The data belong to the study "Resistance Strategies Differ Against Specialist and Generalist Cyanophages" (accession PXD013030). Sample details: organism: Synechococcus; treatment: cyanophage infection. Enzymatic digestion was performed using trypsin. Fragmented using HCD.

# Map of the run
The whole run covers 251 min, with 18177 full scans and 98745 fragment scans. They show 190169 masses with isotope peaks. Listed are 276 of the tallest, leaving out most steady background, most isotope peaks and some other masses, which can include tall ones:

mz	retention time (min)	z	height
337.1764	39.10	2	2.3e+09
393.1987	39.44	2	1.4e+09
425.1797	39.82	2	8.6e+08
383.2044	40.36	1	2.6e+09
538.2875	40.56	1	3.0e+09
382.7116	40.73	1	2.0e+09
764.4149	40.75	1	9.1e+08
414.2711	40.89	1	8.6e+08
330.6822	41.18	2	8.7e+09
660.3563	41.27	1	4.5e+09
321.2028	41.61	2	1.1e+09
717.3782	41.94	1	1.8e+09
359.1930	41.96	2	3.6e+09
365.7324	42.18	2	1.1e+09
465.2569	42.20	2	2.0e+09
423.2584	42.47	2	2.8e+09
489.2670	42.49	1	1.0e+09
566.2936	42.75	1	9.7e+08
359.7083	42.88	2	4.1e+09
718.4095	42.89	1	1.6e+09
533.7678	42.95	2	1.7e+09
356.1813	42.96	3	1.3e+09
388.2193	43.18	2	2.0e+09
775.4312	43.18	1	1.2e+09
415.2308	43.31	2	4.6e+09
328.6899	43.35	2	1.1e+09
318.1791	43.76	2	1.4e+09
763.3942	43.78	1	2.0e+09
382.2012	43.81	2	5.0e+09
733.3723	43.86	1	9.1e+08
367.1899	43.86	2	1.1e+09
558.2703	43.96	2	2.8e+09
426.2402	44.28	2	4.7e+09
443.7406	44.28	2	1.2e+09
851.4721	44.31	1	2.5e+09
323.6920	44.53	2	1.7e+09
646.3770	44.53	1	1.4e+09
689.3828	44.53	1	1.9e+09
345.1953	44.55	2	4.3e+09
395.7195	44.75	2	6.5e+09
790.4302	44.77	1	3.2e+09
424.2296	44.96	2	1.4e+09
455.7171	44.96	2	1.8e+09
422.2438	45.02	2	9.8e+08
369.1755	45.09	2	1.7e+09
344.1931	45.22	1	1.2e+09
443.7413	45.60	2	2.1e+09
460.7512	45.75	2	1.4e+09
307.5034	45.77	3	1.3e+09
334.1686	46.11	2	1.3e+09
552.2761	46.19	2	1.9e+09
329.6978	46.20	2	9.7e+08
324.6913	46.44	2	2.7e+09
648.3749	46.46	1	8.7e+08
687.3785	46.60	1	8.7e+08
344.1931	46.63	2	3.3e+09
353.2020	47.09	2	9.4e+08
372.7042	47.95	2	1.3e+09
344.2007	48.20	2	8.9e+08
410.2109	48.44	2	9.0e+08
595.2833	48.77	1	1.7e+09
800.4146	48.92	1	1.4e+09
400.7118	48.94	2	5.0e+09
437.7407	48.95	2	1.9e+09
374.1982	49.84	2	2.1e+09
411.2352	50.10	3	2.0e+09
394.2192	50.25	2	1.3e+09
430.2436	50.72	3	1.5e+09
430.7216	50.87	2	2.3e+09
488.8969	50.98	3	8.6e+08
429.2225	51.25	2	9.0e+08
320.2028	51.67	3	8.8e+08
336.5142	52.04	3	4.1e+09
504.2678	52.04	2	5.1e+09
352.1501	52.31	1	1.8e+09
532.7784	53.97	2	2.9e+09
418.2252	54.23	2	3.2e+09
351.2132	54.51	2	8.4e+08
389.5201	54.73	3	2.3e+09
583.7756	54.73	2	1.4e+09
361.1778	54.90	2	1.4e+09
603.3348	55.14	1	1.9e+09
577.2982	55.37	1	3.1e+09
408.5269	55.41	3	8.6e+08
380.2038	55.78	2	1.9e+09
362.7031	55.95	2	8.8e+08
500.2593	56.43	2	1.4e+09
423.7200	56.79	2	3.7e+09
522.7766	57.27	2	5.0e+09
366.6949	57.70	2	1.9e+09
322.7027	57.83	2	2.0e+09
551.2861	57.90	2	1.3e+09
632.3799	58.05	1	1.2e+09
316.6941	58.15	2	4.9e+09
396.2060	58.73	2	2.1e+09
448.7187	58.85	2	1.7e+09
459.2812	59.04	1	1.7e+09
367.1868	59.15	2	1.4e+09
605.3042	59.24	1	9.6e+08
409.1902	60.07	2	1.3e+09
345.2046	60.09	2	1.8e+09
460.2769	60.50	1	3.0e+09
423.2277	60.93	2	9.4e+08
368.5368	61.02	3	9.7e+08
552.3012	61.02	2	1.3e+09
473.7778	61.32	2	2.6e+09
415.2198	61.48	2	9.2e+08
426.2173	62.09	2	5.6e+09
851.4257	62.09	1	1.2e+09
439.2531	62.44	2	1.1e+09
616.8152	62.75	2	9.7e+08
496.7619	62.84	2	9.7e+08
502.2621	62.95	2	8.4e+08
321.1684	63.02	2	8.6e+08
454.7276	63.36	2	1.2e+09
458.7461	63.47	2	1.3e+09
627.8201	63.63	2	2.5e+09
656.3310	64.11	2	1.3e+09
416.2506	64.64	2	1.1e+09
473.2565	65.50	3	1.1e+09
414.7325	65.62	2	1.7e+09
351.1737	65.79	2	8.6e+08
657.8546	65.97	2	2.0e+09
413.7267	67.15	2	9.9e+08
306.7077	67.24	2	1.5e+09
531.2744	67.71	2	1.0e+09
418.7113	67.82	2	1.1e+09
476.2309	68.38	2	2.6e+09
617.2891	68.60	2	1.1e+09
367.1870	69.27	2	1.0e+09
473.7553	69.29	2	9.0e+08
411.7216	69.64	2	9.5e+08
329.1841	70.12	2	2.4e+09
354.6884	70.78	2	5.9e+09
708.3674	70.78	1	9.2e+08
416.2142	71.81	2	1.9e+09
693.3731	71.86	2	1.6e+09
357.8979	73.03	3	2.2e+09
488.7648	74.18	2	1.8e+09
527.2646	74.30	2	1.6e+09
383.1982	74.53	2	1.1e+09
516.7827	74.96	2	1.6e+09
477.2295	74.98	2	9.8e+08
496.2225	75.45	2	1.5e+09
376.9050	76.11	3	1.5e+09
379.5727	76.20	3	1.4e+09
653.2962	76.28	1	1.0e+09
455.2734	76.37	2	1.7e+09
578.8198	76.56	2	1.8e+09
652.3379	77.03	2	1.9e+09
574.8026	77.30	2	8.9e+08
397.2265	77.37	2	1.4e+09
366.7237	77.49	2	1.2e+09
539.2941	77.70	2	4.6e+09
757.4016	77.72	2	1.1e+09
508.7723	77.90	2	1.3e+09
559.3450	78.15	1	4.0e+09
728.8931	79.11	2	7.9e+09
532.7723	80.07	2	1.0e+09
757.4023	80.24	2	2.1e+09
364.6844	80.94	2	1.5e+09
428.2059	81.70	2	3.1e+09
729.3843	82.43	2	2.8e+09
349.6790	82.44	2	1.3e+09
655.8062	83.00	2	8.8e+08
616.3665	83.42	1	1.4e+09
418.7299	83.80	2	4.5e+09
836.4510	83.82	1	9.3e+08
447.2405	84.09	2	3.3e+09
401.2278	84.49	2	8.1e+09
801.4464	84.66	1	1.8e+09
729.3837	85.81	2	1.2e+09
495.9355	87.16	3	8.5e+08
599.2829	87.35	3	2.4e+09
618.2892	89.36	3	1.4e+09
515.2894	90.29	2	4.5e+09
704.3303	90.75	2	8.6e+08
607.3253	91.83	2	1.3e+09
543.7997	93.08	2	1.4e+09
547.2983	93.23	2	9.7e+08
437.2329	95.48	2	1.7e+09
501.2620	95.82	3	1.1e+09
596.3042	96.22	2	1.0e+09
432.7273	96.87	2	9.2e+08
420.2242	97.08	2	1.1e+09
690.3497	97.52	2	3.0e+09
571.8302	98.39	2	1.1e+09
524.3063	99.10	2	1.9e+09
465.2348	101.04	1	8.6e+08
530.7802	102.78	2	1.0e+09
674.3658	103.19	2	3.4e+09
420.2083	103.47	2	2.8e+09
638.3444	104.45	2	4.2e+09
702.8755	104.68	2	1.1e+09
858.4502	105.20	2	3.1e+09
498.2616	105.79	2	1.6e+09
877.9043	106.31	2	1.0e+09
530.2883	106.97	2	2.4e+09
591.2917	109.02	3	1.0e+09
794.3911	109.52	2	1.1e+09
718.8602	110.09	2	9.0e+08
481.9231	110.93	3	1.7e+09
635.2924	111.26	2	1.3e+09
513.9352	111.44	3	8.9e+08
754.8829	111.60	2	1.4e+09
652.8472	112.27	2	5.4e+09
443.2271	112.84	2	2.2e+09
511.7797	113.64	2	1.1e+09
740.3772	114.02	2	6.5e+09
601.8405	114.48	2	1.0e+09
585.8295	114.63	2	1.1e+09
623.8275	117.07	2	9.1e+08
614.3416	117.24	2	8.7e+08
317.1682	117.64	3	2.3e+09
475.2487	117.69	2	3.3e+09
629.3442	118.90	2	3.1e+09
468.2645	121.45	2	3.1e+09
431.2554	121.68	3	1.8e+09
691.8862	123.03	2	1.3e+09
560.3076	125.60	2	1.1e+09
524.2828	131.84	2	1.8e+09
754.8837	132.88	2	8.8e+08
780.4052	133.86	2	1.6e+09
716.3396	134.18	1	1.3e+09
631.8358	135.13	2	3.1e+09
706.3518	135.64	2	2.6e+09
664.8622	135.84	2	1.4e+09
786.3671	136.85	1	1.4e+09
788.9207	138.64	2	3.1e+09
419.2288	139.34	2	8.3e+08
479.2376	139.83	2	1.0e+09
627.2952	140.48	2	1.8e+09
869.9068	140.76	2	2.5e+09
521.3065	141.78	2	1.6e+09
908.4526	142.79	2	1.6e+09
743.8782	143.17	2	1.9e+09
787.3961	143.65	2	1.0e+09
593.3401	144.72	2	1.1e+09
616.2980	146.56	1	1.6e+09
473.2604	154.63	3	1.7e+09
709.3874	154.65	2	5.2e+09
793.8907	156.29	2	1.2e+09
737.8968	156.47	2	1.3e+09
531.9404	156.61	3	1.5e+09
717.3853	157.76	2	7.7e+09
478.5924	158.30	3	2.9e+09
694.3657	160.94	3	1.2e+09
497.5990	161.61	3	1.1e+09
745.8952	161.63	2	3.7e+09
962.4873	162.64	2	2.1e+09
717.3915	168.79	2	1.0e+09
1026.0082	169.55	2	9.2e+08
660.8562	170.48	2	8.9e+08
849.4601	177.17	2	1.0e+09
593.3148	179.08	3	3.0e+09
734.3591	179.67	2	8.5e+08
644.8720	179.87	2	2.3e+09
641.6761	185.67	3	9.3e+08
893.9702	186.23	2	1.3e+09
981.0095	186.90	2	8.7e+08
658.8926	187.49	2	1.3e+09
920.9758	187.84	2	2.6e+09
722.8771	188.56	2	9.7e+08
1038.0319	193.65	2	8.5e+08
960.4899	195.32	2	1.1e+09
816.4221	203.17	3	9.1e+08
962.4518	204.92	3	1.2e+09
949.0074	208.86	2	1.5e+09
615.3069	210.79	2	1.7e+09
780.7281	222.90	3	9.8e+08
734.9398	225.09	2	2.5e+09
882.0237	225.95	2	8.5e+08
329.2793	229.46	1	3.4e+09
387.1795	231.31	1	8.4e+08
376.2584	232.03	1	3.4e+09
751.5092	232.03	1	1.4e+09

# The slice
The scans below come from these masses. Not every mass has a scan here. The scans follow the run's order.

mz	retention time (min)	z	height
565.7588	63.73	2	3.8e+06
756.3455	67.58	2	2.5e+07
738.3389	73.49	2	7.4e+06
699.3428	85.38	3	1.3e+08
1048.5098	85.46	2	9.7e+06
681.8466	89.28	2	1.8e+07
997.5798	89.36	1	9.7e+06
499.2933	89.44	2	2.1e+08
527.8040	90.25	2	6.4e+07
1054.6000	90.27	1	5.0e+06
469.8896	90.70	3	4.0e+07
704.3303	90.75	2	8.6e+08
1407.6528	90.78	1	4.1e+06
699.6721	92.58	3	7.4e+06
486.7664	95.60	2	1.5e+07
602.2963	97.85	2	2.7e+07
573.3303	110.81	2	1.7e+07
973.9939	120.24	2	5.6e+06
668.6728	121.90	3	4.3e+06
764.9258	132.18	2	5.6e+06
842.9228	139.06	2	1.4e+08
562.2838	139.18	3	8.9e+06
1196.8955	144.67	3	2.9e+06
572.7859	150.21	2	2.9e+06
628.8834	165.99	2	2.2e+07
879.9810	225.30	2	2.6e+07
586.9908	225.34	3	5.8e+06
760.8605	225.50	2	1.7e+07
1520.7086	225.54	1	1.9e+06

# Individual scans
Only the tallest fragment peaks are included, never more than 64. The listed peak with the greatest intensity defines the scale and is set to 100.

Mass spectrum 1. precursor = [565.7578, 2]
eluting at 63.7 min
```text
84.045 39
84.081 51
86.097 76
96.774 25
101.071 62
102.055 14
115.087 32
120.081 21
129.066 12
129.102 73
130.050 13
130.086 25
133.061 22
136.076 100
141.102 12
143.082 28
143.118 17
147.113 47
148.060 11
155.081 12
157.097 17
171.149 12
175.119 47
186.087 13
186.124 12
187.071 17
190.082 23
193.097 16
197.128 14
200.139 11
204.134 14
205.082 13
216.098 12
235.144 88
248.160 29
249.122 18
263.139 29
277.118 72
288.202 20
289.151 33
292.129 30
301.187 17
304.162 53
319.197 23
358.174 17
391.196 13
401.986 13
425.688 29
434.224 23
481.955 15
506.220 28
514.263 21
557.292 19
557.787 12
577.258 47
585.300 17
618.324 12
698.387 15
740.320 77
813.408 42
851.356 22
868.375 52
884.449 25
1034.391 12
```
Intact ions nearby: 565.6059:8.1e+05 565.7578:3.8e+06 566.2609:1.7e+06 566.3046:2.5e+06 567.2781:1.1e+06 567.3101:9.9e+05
Marked peaks: imm. E-H2O at 84.045 | imm. Q at 101.071 | imm. E at 102.055 | imm. Y at 136.076 | y1 at 175.119 | a2 at 235.144 | b2 at 263.139 | y2 at 304.162 | b3 at 391.196 | y7-H2O^2 at 425.688 | y4 at 506.220 | y5 at 577.258 | y6 at 740.320 | y7-NH3 at 851.356 | y7 at 868.375
Candidates, best first:
- VYQYASDER 99%

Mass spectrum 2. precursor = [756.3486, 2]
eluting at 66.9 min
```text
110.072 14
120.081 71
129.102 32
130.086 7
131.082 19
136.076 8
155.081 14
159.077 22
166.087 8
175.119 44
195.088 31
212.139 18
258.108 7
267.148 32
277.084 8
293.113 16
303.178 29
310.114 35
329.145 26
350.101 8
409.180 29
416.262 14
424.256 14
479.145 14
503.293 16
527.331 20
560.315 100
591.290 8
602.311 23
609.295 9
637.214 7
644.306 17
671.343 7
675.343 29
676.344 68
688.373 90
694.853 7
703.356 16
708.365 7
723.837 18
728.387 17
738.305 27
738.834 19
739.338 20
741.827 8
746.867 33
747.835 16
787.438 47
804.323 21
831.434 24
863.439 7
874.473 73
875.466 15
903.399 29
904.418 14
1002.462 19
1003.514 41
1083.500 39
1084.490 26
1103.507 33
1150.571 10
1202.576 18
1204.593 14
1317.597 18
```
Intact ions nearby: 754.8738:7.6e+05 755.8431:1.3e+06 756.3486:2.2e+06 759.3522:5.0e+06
Marked peaks: imm. H at 110.072 | y1 at 175.119 | b2 at 195.088 | b3 at 310.114 | b4 at 409.180 | b6-H2O at 591.290 | b6 at 609.295 | y5 at 644.306 | b7 at 708.365 | parent-NH3^2 at 747.835 | y6 at 804.323 | y7 at 903.399 | y8 at 1002.462 | y9 at 1103.507 | y10 at 1202.576 | y11 at 1317.597
Candidates, best first:
- GHDVTVVC[Carbamidomethyl]PDQER 99%

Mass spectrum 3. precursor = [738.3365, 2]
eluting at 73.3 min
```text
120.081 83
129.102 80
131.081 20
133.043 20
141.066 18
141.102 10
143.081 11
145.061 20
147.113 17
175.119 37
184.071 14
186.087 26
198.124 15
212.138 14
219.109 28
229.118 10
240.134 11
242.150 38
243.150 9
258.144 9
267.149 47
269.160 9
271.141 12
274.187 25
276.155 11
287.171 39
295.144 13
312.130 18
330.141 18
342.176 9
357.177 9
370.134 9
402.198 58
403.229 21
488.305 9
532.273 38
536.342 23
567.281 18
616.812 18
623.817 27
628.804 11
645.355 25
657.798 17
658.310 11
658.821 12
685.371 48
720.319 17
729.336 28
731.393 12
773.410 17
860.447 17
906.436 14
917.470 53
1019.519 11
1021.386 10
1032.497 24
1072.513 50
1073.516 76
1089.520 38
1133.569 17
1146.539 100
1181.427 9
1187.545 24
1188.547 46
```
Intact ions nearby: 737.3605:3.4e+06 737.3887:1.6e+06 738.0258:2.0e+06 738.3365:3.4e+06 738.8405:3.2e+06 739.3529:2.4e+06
Marked peaks: b2 at 145.061 | y1 at 175.119 | b3-H2O at 184.071 | y2 at 274.187 | b4-H2O at 312.130 | b4 at 330.141 | b5-NH3 at 370.134 | y3 at 403.229 | y4 at 532.273 | y5 at 645.355 | y13-NH3^2 at 657.798 | parent-H2O^2 at 729.336 | y6 at 773.410 | y7 at 860.447 | y8 at 917.470 | y9 at 1032.497 | y10 at 1089.520 | y11 at 1146.539
Candidates, best first:
- GSGQGGDGSQLEEVR 99%

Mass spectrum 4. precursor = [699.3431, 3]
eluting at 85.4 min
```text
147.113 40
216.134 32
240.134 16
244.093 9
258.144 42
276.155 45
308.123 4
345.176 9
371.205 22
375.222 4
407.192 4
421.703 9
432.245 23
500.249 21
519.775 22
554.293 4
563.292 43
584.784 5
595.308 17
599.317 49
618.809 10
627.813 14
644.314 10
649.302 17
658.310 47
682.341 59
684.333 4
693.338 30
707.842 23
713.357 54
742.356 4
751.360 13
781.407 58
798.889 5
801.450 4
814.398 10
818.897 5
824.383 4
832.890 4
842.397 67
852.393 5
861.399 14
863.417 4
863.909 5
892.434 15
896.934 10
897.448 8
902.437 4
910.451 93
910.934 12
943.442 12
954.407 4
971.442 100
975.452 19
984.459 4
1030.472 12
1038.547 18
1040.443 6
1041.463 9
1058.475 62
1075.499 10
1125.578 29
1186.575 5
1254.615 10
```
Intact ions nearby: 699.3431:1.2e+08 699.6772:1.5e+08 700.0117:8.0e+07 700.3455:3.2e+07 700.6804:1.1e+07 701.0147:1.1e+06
Marked peaks: y1 at 147.113 | internal SK at 216.134 | internal NE at 244.093 | y2-H2O at 258.144 | y2 at 276.155 | internal SYG at 308.123 | internal ESK at 345.176 | b3 at 371.205 | y3 at 375.222 | internal VSYG at 407.192 | b7^2 at 421.703 | y4 at 432.245 | b4 at 500.249 | y9^2 at 519.775 | y10-H2O^2 at 554.293 | y10^2 at 563.292 | b10-H2O^2 at 584.784 | y5 at 595.308 | b5 at 599.317 | y11-H2O^2 at 618.809 | y11^2 at 627.813 | b11-H2O^2 at 649.302 | b11^2 at 658.310 | y6 at 682.341 | parent-H2O^3 at 693.338 | b12^2 at 707.842 | b6 at 713.357 | b13-H2O^2 at 742.356 | b13^2 at 751.360 | y7 at 781.407 | y14^2 at 798.889 | b7-H2O at 824.383 | b14^2 at 832.890 | b7 at 842.397 | b15-H2O^2 at 852.393 | b15^2 at 861.399 | y15^2 at 863.417 | y8-H2O at 892.434 | y8 at 910.451 | b16^2 at 910.934 | a8 at 943.442 | b8-NH3 at 954.407 | b8 at 971.442 | b17^2 at 975.452 | y9 at 1038.547 | b9 at 1058.475 | y10 at 1125.578 | b10 at 1186.575 | y11 at 1254.615
Candidates, best first:
- RVDEVNEESKEVSYGVEK 99%

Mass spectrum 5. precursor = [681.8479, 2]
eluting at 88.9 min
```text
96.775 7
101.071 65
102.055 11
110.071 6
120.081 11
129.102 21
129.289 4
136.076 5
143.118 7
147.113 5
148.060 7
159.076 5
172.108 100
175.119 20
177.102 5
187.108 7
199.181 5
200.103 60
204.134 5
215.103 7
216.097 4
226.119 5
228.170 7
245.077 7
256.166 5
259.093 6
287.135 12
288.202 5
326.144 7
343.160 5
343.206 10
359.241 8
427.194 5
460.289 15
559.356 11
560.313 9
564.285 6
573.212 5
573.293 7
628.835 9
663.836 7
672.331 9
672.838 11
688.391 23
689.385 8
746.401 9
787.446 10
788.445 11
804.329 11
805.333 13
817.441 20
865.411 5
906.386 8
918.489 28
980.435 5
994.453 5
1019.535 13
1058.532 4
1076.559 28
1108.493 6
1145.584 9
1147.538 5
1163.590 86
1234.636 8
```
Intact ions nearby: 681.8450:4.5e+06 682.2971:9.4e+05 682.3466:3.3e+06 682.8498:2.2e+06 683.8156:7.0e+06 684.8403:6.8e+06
Marked peaks: a1 at 101.071 | imm. E at 102.055 | internal AS at 159.076 | a2 at 172.108 | y1 at 175.119 | b2 at 200.103 | internal ASG at 216.097 | internal EE at 259.093 | b3 at 287.135 | y2 at 288.202 | b4-H2O at 326.144 | y3 at 359.241 | b5-H2O at 427.194 | y4 at 460.289 | y5 at 559.356 | y11-H2O^2 at 573.293 | parent-H2O^2 at 672.838 | b8 at 804.329 | y7 at 817.441 | y8 at 918.489 | y9 at 1019.535 | y10 at 1076.559 | y11-H2O at 1145.584 | y11 at 1163.590 | y12 at 1234.636
Candidates, best first:
- [Carbamidomethyl]-AASGTTEEVTALR 80%

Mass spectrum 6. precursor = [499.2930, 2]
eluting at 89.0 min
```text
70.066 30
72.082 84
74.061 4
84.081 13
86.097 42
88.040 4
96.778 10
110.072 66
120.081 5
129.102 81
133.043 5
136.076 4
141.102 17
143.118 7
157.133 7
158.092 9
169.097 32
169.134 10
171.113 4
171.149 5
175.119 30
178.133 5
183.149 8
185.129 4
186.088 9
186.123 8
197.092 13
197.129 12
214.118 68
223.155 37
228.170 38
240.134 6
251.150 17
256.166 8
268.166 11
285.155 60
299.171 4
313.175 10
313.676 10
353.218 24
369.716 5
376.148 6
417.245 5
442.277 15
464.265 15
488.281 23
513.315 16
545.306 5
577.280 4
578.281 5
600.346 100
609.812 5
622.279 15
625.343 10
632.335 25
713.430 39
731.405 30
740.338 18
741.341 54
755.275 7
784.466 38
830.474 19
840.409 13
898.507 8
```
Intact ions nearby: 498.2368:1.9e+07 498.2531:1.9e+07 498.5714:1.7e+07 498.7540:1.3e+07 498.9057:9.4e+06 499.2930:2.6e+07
Marked peaks: imm. P at 70.066 | imm. V at 72.082 | imm. L/I at 86.097 | internal AI-CO at 157.133 | y1-NH3 at 158.092 | y1 at 175.119 | internal AI at 185.129 | internal NA at 186.088 | a2 at 186.123 | b2-NH3 at 197.092 | b2 at 214.118 | internal GPI at 268.166 | b3 at 285.155 | internal NAI at 299.171 | y4 at 442.277 | y5 at 513.315 | y6 at 600.346 | y7 at 713.430 | y8 at 784.466 | y9 at 898.507
Candidates, best first:
- VNAISAGPIR 99%

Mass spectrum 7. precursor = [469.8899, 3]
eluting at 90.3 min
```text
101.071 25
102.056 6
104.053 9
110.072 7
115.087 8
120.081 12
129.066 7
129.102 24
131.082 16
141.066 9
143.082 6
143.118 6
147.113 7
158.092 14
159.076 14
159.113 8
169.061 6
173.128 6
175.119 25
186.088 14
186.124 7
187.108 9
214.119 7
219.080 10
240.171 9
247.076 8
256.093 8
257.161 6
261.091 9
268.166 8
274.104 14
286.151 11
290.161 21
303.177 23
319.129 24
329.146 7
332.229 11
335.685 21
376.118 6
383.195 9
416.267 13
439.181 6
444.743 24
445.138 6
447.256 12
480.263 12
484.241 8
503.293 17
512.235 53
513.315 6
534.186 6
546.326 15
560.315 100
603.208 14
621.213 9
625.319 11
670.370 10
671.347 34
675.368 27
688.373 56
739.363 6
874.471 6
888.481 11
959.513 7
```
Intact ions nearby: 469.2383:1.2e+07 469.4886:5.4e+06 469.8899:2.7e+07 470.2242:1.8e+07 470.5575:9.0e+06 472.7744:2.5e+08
Marked peaks: imm. Q at 101.071 | imm. E at 102.056 | imm. M at 104.053 | a2 at 131.082 | b2-H2O at 141.066 | y1-NH3 at 158.092 | b2 at 159.076 | internal SV-CO at 159.113 | y1 at 175.119 | internal QG at 186.088 | internal SV at 187.108 | internal DM-CO at 219.080 | internal DM at 247.076 | b3-H2O at 256.093 | internal ME at 261.091 | b3 at 274.104 | y2-NH3 at 286.151 | y2 at 303.177 | y6-H2O^2 at 335.685 | internal DME at 376.118 | y4 at 503.293 | b5 at 534.186 | y5 at 560.315 | b6-H2O at 603.208 | b6 at 621.213 | y6-H2O at 670.370 | y6-NH3 at 671.347 | y6 at 688.373 | y8 at 874.471
Candidates, best first:
- ASDMESVQGSIQR 99%

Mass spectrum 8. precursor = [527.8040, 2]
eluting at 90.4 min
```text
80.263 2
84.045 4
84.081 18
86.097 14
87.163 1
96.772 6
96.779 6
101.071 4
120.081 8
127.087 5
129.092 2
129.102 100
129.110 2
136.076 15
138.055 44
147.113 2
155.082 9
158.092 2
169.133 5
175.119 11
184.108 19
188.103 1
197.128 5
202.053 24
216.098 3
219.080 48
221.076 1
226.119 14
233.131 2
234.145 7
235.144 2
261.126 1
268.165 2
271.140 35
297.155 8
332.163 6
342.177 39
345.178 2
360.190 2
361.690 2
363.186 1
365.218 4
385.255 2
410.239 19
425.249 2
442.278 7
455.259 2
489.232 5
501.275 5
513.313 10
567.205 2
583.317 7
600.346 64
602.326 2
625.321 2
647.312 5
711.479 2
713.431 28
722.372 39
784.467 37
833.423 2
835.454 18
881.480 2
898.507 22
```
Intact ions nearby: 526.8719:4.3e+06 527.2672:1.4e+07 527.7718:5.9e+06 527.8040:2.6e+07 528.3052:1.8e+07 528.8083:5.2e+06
Against scan 6, this peptide measures about 57.02 Da heavier. Shared peaks include that scan's y1, y4, y5, y6, y7, y8 and y9. Shifted by that mass: that scan's b2 to 271.140, b3 to 342.177.
Marked peaks: imm. L/I at 86.097 | internal GP-CO at 127.087 | a1 at 129.102 | internal GP at 155.082 | y1-NH3 at 158.092 | y1 at 175.119 | internal SAG at 216.098 | internal AGP at 226.119 | internal GPI at 268.165 | b2 at 271.140 | b3 at 342.177 | y3 at 385.255 | y4-NH3 at 425.249 | y4 at 442.278 | b4 at 455.259 | y5 at 513.313 | y6-NH3 at 583.317 | y6 at 600.346 | y7 at 713.431 | y8 at 784.467 | y9-NH3 at 881.480 | y9 at 898.507
Candidates, best first:
- [Carbamidomethyl]-VNAISAGPIR 90%

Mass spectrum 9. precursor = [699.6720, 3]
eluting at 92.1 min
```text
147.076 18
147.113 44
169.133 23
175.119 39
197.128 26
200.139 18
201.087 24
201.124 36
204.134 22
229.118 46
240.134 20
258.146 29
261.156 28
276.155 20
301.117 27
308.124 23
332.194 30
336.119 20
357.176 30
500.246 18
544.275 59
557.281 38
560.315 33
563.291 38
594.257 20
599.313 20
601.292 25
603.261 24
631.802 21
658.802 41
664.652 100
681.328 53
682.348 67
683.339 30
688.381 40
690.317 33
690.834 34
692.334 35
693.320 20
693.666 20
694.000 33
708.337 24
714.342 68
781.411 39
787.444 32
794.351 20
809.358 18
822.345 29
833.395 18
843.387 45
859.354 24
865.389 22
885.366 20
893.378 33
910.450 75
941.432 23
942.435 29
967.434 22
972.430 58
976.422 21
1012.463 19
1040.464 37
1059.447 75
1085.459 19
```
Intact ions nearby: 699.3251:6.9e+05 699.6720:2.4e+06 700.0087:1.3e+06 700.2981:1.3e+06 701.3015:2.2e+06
Relative to scan 4, this peptide measures about 0.99 Da heavier. Recurring here: that scan's b4, b5, y1, y2, y6, y7, y8 and y10^2. Moved by the same mass, divided by the ion's charge: that scan's b6 to 714.342, b7 to 843.387, b8 to 972.430, b9 to 1059.447, b11^2 to 658.802.
Marked peaks: y1 at 147.113 | y2-H2O at 258.146 | y2 at 276.155 | internal SYG at 308.124 | b4 at 500.246 | y10^2 at 563.291 | b5 at 599.313 | b11^2 at 658.802 | y6 at 682.348 | y12-H2O^2 at 683.339 | y12^2 at 692.334 | parent-H2O^3 at 693.666 | parent-NH3^3 at 694.000 | b12^2 at 708.337 | b6 at 714.342 | y7 at 781.411 | b14^2 at 833.395 | b7 at 843.387 | y8 at 910.450 | b17-NH3^2 at 967.434 | b8 at 972.430 | b9 at 1059.447
Candidates, best first:
- RVDEVN[Deamidated]EESKEVSYGVEK 99%

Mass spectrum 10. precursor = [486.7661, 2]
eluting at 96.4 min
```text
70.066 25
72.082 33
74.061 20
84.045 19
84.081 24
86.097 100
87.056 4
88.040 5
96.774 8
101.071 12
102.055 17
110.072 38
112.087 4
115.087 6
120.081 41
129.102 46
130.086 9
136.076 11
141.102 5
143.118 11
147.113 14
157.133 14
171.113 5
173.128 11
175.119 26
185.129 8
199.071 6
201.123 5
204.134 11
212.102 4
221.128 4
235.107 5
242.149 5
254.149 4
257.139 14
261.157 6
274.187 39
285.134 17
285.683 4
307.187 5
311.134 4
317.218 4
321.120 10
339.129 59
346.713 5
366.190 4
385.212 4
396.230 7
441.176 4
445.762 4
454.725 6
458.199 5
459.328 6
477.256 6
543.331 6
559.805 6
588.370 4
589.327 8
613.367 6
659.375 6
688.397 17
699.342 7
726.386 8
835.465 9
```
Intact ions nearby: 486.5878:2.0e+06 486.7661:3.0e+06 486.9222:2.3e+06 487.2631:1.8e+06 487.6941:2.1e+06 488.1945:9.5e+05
Marked peaks: imm. V at 72.082 | imm. L/I at 86.097 | imm. D at 88.040 | imm. H at 110.072 | imm. R-NH3 at 112.087 | imm. F at 120.081 | internal SL-CO at 173.128 | y1 at 175.119 | internal SL at 201.123 | a2 at 257.139 | y2 at 274.187 | b2 at 285.134 | b3-H2O at 366.190 | y5 at 589.327 | y6 at 688.397 | b6 at 699.342 | y7 at 835.465
Candidates, best first:
- HFVSLDVR 99%

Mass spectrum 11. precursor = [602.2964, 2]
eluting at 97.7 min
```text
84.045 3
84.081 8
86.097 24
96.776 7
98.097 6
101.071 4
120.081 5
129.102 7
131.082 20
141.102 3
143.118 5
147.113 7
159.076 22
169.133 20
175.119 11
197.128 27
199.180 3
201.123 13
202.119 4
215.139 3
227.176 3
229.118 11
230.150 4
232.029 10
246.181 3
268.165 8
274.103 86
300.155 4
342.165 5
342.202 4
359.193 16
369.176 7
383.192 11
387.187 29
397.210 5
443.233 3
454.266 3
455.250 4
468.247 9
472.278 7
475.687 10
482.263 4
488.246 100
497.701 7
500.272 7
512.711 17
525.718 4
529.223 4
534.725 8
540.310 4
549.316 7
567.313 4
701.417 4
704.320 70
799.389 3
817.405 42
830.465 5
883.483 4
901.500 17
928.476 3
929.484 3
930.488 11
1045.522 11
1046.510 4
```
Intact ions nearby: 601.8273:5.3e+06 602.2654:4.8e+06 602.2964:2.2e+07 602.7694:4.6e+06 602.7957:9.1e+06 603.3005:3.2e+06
Marked peaks: imm. E-H2O at 84.045 | imm. L/I at 86.097 | a2 at 131.082 | b2 at 159.076 | y1 at 175.119 | internal LT-H2O at 197.128 | internal LL-CO at 199.180 | internal DL-CO at 201.123 | internal LT at 215.139 | internal LL at 227.176 | internal DL at 229.118 | b3 at 274.103 | internal ADL at 300.155 | internal DLL at 342.202 | a4 at 359.193 | b4-H2O at 369.176 | b4 at 387.187 | a5 at 472.278 | b5-H2O at 482.263 | y4 at 488.246 | b5 at 500.272 | y6 at 704.320 | y7-H2O at 799.389 | y7 at 817.405 | y8 at 930.488 | y9 at 1045.522
Candidates, best first:
- SADLLTDPSER 99%

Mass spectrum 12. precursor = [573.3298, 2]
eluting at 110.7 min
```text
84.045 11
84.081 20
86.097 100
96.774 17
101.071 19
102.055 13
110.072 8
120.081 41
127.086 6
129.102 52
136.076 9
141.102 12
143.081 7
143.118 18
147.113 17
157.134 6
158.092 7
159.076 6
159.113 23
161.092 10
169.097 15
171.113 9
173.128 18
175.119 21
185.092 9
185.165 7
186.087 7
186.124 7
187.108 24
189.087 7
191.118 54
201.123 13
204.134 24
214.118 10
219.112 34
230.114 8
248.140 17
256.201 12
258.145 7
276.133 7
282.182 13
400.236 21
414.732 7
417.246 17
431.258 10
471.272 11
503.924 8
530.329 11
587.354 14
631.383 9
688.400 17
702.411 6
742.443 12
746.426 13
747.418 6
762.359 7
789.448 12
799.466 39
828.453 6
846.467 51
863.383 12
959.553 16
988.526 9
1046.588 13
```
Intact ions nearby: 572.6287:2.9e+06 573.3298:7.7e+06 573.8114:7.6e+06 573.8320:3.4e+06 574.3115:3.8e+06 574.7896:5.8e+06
Marked peaks: imm. K-NH3 at 84.081 | imm. L/I at 86.097 | y1-H2O at 129.102 | y1 at 147.113 | a2 at 159.113 | b2-H2O at 169.097 | y2-H2O at 186.124 | b2 at 187.108 | y2 at 204.134 | internal GGV at 214.118 | internal SLG at 258.145 | b3-H2O at 282.182 | y10-H2O^2 at 414.732 | y5 at 417.246 | y11-H2O^2 at 471.272 | y6 at 530.329 | y7 at 587.354 | y8 at 688.400 | y9 at 789.448 | y10-H2O at 828.453 | y10 at 846.467 | y11 at 959.553 | y12 at 1046.588
Candidates, best first:
- VSLGTTGIGGVGK 99%

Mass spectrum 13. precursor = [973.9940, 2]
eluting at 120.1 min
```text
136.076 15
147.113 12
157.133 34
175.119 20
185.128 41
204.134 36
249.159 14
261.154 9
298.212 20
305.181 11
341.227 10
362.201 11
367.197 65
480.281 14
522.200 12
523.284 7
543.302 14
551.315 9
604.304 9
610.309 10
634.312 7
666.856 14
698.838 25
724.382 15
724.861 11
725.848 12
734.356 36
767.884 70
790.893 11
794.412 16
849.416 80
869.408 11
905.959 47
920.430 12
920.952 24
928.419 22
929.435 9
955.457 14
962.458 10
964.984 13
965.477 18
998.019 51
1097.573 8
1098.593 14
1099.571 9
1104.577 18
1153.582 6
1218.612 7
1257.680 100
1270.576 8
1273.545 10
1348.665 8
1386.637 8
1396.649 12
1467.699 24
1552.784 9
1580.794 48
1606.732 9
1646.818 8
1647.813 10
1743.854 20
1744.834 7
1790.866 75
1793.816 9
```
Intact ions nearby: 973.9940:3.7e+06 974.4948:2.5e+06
Marked peaks: imm. Y at 136.076 | y1 at 147.113 | a2 at 157.133 | b2 at 185.128 | y2 at 204.134 | b3 at 341.227 | y3 at 367.197 | y4 at 480.281 | y5 at 551.315 | b11^2 at 634.312 | b12^2 at 698.838 | b13-NH3^2 at 725.848 | b13^2 at 734.356 | b14^2 at 790.893 | y7 at 794.412 | parent-H2O^2 at 964.984 | parent-NH3^2 at 965.477 | b10 at 1153.582 | b12 at 1396.649 | b13 at 1467.699 | a14 at 1552.784 | b14 at 1580.794 | b15 at 1743.854 | y15-H2O at 1744.834
Candidates, best first:
- LARPELSQEENEAIYGK 99%

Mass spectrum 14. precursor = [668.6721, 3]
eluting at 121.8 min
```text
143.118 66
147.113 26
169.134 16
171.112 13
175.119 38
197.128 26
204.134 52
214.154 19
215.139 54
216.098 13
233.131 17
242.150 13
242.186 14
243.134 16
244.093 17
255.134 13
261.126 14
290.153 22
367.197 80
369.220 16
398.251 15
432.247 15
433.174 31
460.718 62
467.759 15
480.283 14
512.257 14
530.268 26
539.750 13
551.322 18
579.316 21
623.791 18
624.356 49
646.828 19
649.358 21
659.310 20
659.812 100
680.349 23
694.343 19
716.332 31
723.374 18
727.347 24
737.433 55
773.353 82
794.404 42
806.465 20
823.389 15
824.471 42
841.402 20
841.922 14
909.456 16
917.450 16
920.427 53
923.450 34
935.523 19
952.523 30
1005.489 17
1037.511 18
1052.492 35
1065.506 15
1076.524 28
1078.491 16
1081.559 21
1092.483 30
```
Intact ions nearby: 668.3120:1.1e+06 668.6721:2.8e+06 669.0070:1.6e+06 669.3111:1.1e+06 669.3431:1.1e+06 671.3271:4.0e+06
Relative to scan 13, the neutral mass is about 57.02 Da heavier. Recurring here: scan 13's y1, y2, y3, y4, y5 and y7. Moved by the same mass, divided by the ion's charge: scan 13's b2 to 242.150, b3 to 398.251, b12^2 to 727.347.
Marked peaks: a1 at 143.118 | y1 at 147.113 | b1 at 171.112 | y2 at 204.134 | a2 at 214.154 | internal EL-CO at 215.139 | internal SQ at 216.098 | b2 at 242.150 | internal EL at 243.134 | internal EN at 244.093 | y3 at 367.197 | b6^2 at 369.220 | b3 at 398.251 | b8-H2O^2 at 467.759 | y4 at 480.283 | y5 at 551.322 | b5 at 624.356 | y6 at 680.349 | b12^2 at 727.347 | b6 at 737.433 | y7 at 794.404 | b7-H2O at 806.465 | b7 at 824.471 | y16^2 at 917.450 | y8 at 923.450 | b8 at 952.523 | y9 at 1052.492 | b9 at 1081.559
Candidates, best first:
- [Carbamidomethyl]-LARPELSQEENEAIYGK 85%

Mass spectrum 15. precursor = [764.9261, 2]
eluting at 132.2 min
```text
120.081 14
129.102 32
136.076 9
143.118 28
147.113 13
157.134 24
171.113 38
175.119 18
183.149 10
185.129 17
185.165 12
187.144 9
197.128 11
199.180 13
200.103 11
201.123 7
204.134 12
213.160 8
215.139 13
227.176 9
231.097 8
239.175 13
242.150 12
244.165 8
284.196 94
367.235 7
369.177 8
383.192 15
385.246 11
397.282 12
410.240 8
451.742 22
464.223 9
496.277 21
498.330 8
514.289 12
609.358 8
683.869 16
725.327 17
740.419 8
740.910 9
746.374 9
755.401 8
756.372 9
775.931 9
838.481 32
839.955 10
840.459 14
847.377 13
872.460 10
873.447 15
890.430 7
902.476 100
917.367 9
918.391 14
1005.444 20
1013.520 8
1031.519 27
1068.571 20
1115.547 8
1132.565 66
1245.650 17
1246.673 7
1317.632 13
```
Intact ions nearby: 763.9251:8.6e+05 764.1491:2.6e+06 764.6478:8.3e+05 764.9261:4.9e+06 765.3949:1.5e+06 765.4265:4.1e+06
Marked peaks: y1-H2O at 129.102 | a2 at 143.118 | y1 at 147.113 | internal LA-CO at 157.134 | b2 at 171.113 | internal LA at 185.129 | internal IT-CO at 187.144 | internal IT-H2O at 197.128 | internal IL-CO at 199.180 | y2-NH3 at 201.123 | internal IT at 215.139 | internal IL at 227.176 | internal TE at 231.097 | internal QL at 242.150 | b3 at 284.196 | b4 at 397.282 | y8^2 at 451.742 | b5 at 498.330 | b6-H2O at 609.358 | y8-CH4SO at 838.481 | y8 at 902.476 | y9 at 1031.519 | y10-CH4SO at 1068.571 | y10-NH3 at 1115.547 | y10 at 1132.565 | y11 at 1245.650
Candidates, best first:
- GILITEPAM[Oxidation]QQLAK 90%

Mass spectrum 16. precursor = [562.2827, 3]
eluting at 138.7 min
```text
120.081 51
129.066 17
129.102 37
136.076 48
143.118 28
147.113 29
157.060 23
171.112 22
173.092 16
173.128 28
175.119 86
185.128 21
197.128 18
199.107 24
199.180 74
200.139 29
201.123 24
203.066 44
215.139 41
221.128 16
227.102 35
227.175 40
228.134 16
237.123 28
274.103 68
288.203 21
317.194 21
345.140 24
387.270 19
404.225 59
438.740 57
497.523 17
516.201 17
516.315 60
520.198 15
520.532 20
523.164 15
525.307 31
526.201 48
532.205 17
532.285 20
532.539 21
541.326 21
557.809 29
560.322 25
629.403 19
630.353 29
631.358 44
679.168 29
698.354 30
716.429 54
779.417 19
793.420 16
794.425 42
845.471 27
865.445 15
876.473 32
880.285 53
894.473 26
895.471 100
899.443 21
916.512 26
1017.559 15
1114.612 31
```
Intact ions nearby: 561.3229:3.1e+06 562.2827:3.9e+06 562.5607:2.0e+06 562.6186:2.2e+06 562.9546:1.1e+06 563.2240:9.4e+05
Marked peaks: y1 at 175.119 | b2 at 203.066 | b3 at 274.103 | y2 at 288.203 | b4 at 345.140 | y3 at 387.270 | y4 at 516.315 | y10^2 at 557.809 | y5 at 629.403 | y6 at 716.429 | y7 at 845.471 | y8 at 916.512 | y9 at 1017.559 | y10 at 1114.612
Candidates, best first:
- SDAAPEPTAESLEVIR 99%
Likely co-fragmented peptide: LLTYAELAAR (2+, m/z 560.82): b2 at 227.175 | y3 at 317.194 | y6 at 630.353 | y7 at 793.420 | y8 at 894.473

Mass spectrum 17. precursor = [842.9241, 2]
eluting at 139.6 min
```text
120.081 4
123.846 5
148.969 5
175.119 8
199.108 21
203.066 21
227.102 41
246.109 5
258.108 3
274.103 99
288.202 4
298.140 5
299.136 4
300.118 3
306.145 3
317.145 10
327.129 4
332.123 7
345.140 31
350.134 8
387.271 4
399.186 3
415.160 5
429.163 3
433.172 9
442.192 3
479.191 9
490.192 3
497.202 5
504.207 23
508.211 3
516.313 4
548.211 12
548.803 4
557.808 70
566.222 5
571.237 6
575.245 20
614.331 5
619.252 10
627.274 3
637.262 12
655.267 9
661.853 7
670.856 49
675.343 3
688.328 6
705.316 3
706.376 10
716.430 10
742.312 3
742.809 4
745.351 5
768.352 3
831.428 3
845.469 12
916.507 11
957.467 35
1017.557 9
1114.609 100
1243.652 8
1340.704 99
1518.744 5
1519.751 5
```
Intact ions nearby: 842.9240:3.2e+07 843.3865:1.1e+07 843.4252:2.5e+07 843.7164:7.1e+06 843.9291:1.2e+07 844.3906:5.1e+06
Same neutral mass as scan 16, at another charge. The peaks in common include scan 16's y3, y4, y6, y7, y8, y9, y10 and y10^2.
Marked peaks: y1 at 175.119 | internal PT at 199.108 | b2 at 203.066 | internal PE at 227.102 | a3 at 246.109 | internal DAA at 258.108 | b3 at 274.103 | y2 at 288.202 | internal APE at 298.140 | a4 at 317.145 | b4-H2O at 327.129 | b4 at 345.140 | y3 at 387.271 | internal EPTA at 399.186 | b5 at 442.192 | y4 at 516.313 | y10-H2O^2 at 548.803 | y10^2 at 557.808 | b6 at 571.237 | y12-H2O^2 at 661.853 | y12^2 at 670.856 | y13^2 at 706.376 | y6 at 716.430 | y7 at 845.469 | y8 at 916.507 | y9 at 1017.557 | y10 at 1114.609 | y11 at 1243.652 | y12 at 1340.704
Candidates, best first:
- SDAAPEPTAESLEVIR 99%

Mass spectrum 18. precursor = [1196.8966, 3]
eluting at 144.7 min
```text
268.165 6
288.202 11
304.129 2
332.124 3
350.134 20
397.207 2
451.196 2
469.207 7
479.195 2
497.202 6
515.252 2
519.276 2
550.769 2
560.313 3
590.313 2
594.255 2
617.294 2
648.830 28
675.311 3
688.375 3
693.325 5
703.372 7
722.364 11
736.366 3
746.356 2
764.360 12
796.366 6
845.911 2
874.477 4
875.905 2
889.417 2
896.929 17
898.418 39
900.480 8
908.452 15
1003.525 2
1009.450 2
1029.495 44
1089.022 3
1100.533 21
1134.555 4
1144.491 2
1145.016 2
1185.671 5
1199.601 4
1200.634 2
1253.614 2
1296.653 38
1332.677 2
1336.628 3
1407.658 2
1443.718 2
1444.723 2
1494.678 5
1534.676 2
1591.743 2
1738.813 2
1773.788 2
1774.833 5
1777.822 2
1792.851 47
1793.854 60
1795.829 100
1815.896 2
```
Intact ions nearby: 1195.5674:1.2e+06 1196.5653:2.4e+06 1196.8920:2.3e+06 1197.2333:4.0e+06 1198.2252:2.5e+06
Marked peaks: none
Candidates, best first: unidentified

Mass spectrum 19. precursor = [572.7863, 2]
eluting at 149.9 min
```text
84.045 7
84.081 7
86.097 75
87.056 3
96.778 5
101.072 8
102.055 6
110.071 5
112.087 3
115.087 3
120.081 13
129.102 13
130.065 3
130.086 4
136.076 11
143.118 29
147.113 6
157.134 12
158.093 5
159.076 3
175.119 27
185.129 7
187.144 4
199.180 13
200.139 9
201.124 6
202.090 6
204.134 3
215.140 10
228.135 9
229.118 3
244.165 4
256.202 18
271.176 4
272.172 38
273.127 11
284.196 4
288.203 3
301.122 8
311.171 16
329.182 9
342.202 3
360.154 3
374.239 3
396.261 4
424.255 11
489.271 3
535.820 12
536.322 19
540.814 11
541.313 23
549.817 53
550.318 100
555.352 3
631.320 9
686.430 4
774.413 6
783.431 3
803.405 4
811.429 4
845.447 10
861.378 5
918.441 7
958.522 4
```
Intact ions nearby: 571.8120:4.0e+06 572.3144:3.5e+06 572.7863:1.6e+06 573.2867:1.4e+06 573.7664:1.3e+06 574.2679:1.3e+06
Marked peaks: imm. L/I at 86.097 | imm. R-NH3 at 112.087 | imm. F at 120.081 | a1 at 143.118 | y1-NH3 at 158.093 | y1 at 175.119 | a2 at 256.202 | y2 at 272.172 | b2 at 284.196 | internal DPF at 360.154 | y5 at 631.320 | y7 at 861.378
Candidates, best first:
- [Carbamidomethyl]-LLDDPFDPR 35%

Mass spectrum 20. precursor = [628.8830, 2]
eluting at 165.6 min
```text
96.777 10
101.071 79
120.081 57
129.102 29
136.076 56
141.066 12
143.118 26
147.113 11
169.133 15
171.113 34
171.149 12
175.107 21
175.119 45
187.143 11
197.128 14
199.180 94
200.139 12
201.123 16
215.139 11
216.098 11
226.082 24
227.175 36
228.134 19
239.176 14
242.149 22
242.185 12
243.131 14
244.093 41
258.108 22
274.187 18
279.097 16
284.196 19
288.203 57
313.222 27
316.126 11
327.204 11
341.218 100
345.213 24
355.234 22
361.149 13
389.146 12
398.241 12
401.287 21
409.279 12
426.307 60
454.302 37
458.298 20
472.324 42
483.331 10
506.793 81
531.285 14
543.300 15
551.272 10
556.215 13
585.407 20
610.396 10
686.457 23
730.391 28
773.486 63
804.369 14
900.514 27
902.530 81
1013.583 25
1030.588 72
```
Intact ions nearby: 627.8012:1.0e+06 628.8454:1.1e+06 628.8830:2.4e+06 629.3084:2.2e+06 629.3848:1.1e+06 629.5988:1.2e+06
Marked peaks: imm. Q at 101.071 | y1 at 175.119 | a2 at 199.180 | b2 at 227.175 | y2 at 288.203 | b3 at 355.234 | y3 at 401.287 | y4 at 472.324 | y9-H2O^2 at 506.793 | y5 at 585.407 | y6 at 686.457 | y7 at 773.486 | y8 at 902.530 | y9 at 1030.588
Candidates, best first:
- LLQESTLALLR 99%

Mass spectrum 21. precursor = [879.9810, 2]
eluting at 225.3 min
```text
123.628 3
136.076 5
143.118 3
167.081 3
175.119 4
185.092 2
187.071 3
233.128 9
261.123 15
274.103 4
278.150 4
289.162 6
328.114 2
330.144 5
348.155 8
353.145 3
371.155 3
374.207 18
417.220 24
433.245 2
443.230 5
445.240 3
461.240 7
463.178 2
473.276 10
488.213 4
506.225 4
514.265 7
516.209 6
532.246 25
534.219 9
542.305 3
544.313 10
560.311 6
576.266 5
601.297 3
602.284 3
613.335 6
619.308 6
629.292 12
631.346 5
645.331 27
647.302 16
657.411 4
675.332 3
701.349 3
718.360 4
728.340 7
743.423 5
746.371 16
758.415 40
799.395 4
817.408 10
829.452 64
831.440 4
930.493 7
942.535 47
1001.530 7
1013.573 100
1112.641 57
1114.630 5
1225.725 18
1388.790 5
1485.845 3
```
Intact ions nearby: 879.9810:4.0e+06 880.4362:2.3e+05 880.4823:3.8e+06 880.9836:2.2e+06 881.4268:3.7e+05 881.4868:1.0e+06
Marked peaks: imm. Y at 136.076 | internal SP-H2O at 167.081 | y1 at 175.119 | internal SP at 185.092 | b2 at 187.071 | internal PY-CO at 233.128 | internal PY at 261.123 | b3 at 274.103 | y3 at 289.162 | internal SPY-H2O at 330.144 | internal SPY at 348.155 | b4-H2O at 353.145 | b4 at 371.155 | internal PYL at 374.207 | y4 at 417.220 | internal SPYL at 461.240 | internal PYLV at 473.276 | a5 at 506.225 | b5-H2O at 516.209 | y5 at 532.246 | b5 at 534.219 | internal PYLVA at 544.313 | a6 at 619.308 | b6-H2O at 629.292 | y6 at 645.331 | b6 at 647.302 | y14^2 at 743.423 | b7 at 746.371 | y7 at 758.415 | b8-H2O at 799.395 | b8 at 817.408 | y8 at 829.452 | b9 at 930.493 | y9 at 942.535 | b10 at 1001.530 | y10 at 1013.573 | y11 at 1112.641 | y12 at 1225.725 | y13 at 1388.790 | y14 at 1485.845
Candidates, best first:
- ADSPYLVALALIDQGGR 90%

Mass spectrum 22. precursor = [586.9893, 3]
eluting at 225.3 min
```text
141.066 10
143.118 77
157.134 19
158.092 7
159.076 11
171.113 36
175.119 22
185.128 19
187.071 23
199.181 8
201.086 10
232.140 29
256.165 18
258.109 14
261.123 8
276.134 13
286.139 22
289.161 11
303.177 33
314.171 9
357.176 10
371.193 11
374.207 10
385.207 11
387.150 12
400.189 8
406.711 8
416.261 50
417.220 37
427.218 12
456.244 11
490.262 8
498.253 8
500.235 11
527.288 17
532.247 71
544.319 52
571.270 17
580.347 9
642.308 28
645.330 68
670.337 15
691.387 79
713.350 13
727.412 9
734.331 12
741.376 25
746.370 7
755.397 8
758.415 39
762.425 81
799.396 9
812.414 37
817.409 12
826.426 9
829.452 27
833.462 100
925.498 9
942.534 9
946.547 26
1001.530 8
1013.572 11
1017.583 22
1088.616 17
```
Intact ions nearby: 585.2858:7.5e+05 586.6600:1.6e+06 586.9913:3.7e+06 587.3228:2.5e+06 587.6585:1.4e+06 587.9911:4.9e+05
The same neutral mass as scan 21, in a different charge state and at about the same time. Recurring here: scan 21's y3, y4, y5, y6, y7, y8, y9 and y10.
Marked peaks: y1-NH3 at 158.092 | a2 at 159.076 | y1 at 175.119 | b2 at 187.071 | y2 at 232.140 | internal ALA at 256.165 | y3 at 289.161 | internal IDQ at 357.176 | internal PYL at 374.207 | y4-NH3 at 400.189 | y4 at 417.220 | y5 at 532.247 | y6 at 645.330 | b7 at 746.370 | y7 at 758.415 | b8-H2O at 799.396 | b8 at 817.409 | y8 at 829.452 | y9 at 942.534 | b10 at 1001.530 | y10 at 1013.572
Candidates, best first:
- ADSPYLVALALIDQGGR 90%

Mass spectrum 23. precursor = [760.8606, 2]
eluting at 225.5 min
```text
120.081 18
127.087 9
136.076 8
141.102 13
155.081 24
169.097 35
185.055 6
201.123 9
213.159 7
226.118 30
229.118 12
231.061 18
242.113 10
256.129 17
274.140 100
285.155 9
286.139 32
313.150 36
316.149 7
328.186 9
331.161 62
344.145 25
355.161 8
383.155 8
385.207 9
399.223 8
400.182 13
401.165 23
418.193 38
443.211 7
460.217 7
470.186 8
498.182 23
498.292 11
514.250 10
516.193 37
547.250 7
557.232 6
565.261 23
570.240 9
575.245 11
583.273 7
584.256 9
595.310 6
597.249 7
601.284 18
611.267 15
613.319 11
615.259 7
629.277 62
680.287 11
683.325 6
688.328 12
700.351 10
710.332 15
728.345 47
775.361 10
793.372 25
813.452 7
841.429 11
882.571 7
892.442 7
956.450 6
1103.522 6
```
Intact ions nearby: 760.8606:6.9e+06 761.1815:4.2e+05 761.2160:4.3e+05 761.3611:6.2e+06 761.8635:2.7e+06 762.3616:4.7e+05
Marked peaks: imm. F at 120.081 | internal GP-CO at 127.087 | internal PA-CO at 141.102 | internal GP at 155.081 | internal PA at 169.097 | internal DL-CO at 201.123 | internal LV at 213.159 | internal GPA at 226.118 | internal DL at 229.118 | b2 at 231.061 | internal SGP at 242.113 | y3-H2O at 256.129 | y3 at 274.140 | internal DLG at 286.139 | y4-H2O at 313.150 | a3 at 316.149 | internal DLV at 328.186 | y4 at 331.161 | b3 at 344.145 | b4-H2O at 383.155 | internal GDLV at 385.207 | internal LGDL at 399.223 | y5-H2O at 400.182 | b4 at 401.165 | y5 at 418.193 | b5-H2O at 498.182 | b5 at 516.193 | y6-H2O at 547.250 | y6 at 565.261 | a6 at 601.284 | b6-H2O at 611.267 | b6 at 629.277 | y7 at 680.287 | a7 at 700.351 | b7-H2O at 710.332 | b7 at 728.345 | y8-H2O at 775.361 | y8 at 793.372 | b8 at 841.429 | y9 at 892.442 | b9 at 956.450 | b10 at 1103.522
Candidates, best first:
- DDLGDLVLDFSGPAS 99%

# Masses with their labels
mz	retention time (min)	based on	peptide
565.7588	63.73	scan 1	VYQYASDER
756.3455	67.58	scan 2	GHDVTVVC[Carbamidomethyl]PDQER
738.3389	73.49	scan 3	GSGQGGDGSQLEEVR
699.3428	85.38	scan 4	RVDEVNEESKEVSYGVEK
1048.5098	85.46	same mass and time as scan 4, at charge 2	RVDEVNEESKEVSYGVEK
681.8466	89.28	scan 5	[Carbamidomethyl]-AASGTTEEVTALR (uncertain)
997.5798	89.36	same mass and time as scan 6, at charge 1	VNAISAGPIR
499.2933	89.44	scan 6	VNAISAGPIR
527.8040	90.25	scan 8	[Carbamidomethyl]-VNAISAGPIR
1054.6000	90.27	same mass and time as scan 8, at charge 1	[Carbamidomethyl]-VNAISAGPIR
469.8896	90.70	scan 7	ASDMESVQGSIQR
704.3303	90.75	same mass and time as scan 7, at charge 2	ASDMESVQGSIQR
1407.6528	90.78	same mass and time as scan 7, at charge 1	ASDMESVQGSIQR
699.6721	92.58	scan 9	RVDEVN[Deamidated]EESKEVSYGVEK
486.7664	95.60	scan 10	HFVSLDVR
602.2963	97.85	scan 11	SADLLTDPSER
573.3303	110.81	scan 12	VSLGTTGIGGVGK
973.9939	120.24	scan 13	LARPELSQEENEAIYGK
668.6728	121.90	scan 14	[Carbamidomethyl]-LARPELSQEENEAIYGK
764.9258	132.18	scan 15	GILITEPAM[Oxidation]QQLAK
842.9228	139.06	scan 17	SDAAPEPTAESLEVIR
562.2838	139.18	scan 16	SDAAPEPTAESLEVIR
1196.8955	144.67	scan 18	unknown
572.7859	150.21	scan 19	[Carbamidomethyl]-LLDDPFDPR (only a guess)
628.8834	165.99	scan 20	LLQESTLALLR
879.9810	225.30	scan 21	ADSPYLVALALIDQGGR
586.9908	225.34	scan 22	ADSPYLVALALIDQGGR
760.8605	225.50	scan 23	DDLGDLVLDFSGPAS
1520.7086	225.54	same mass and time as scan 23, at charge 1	DDLGDLVLDFSGPAS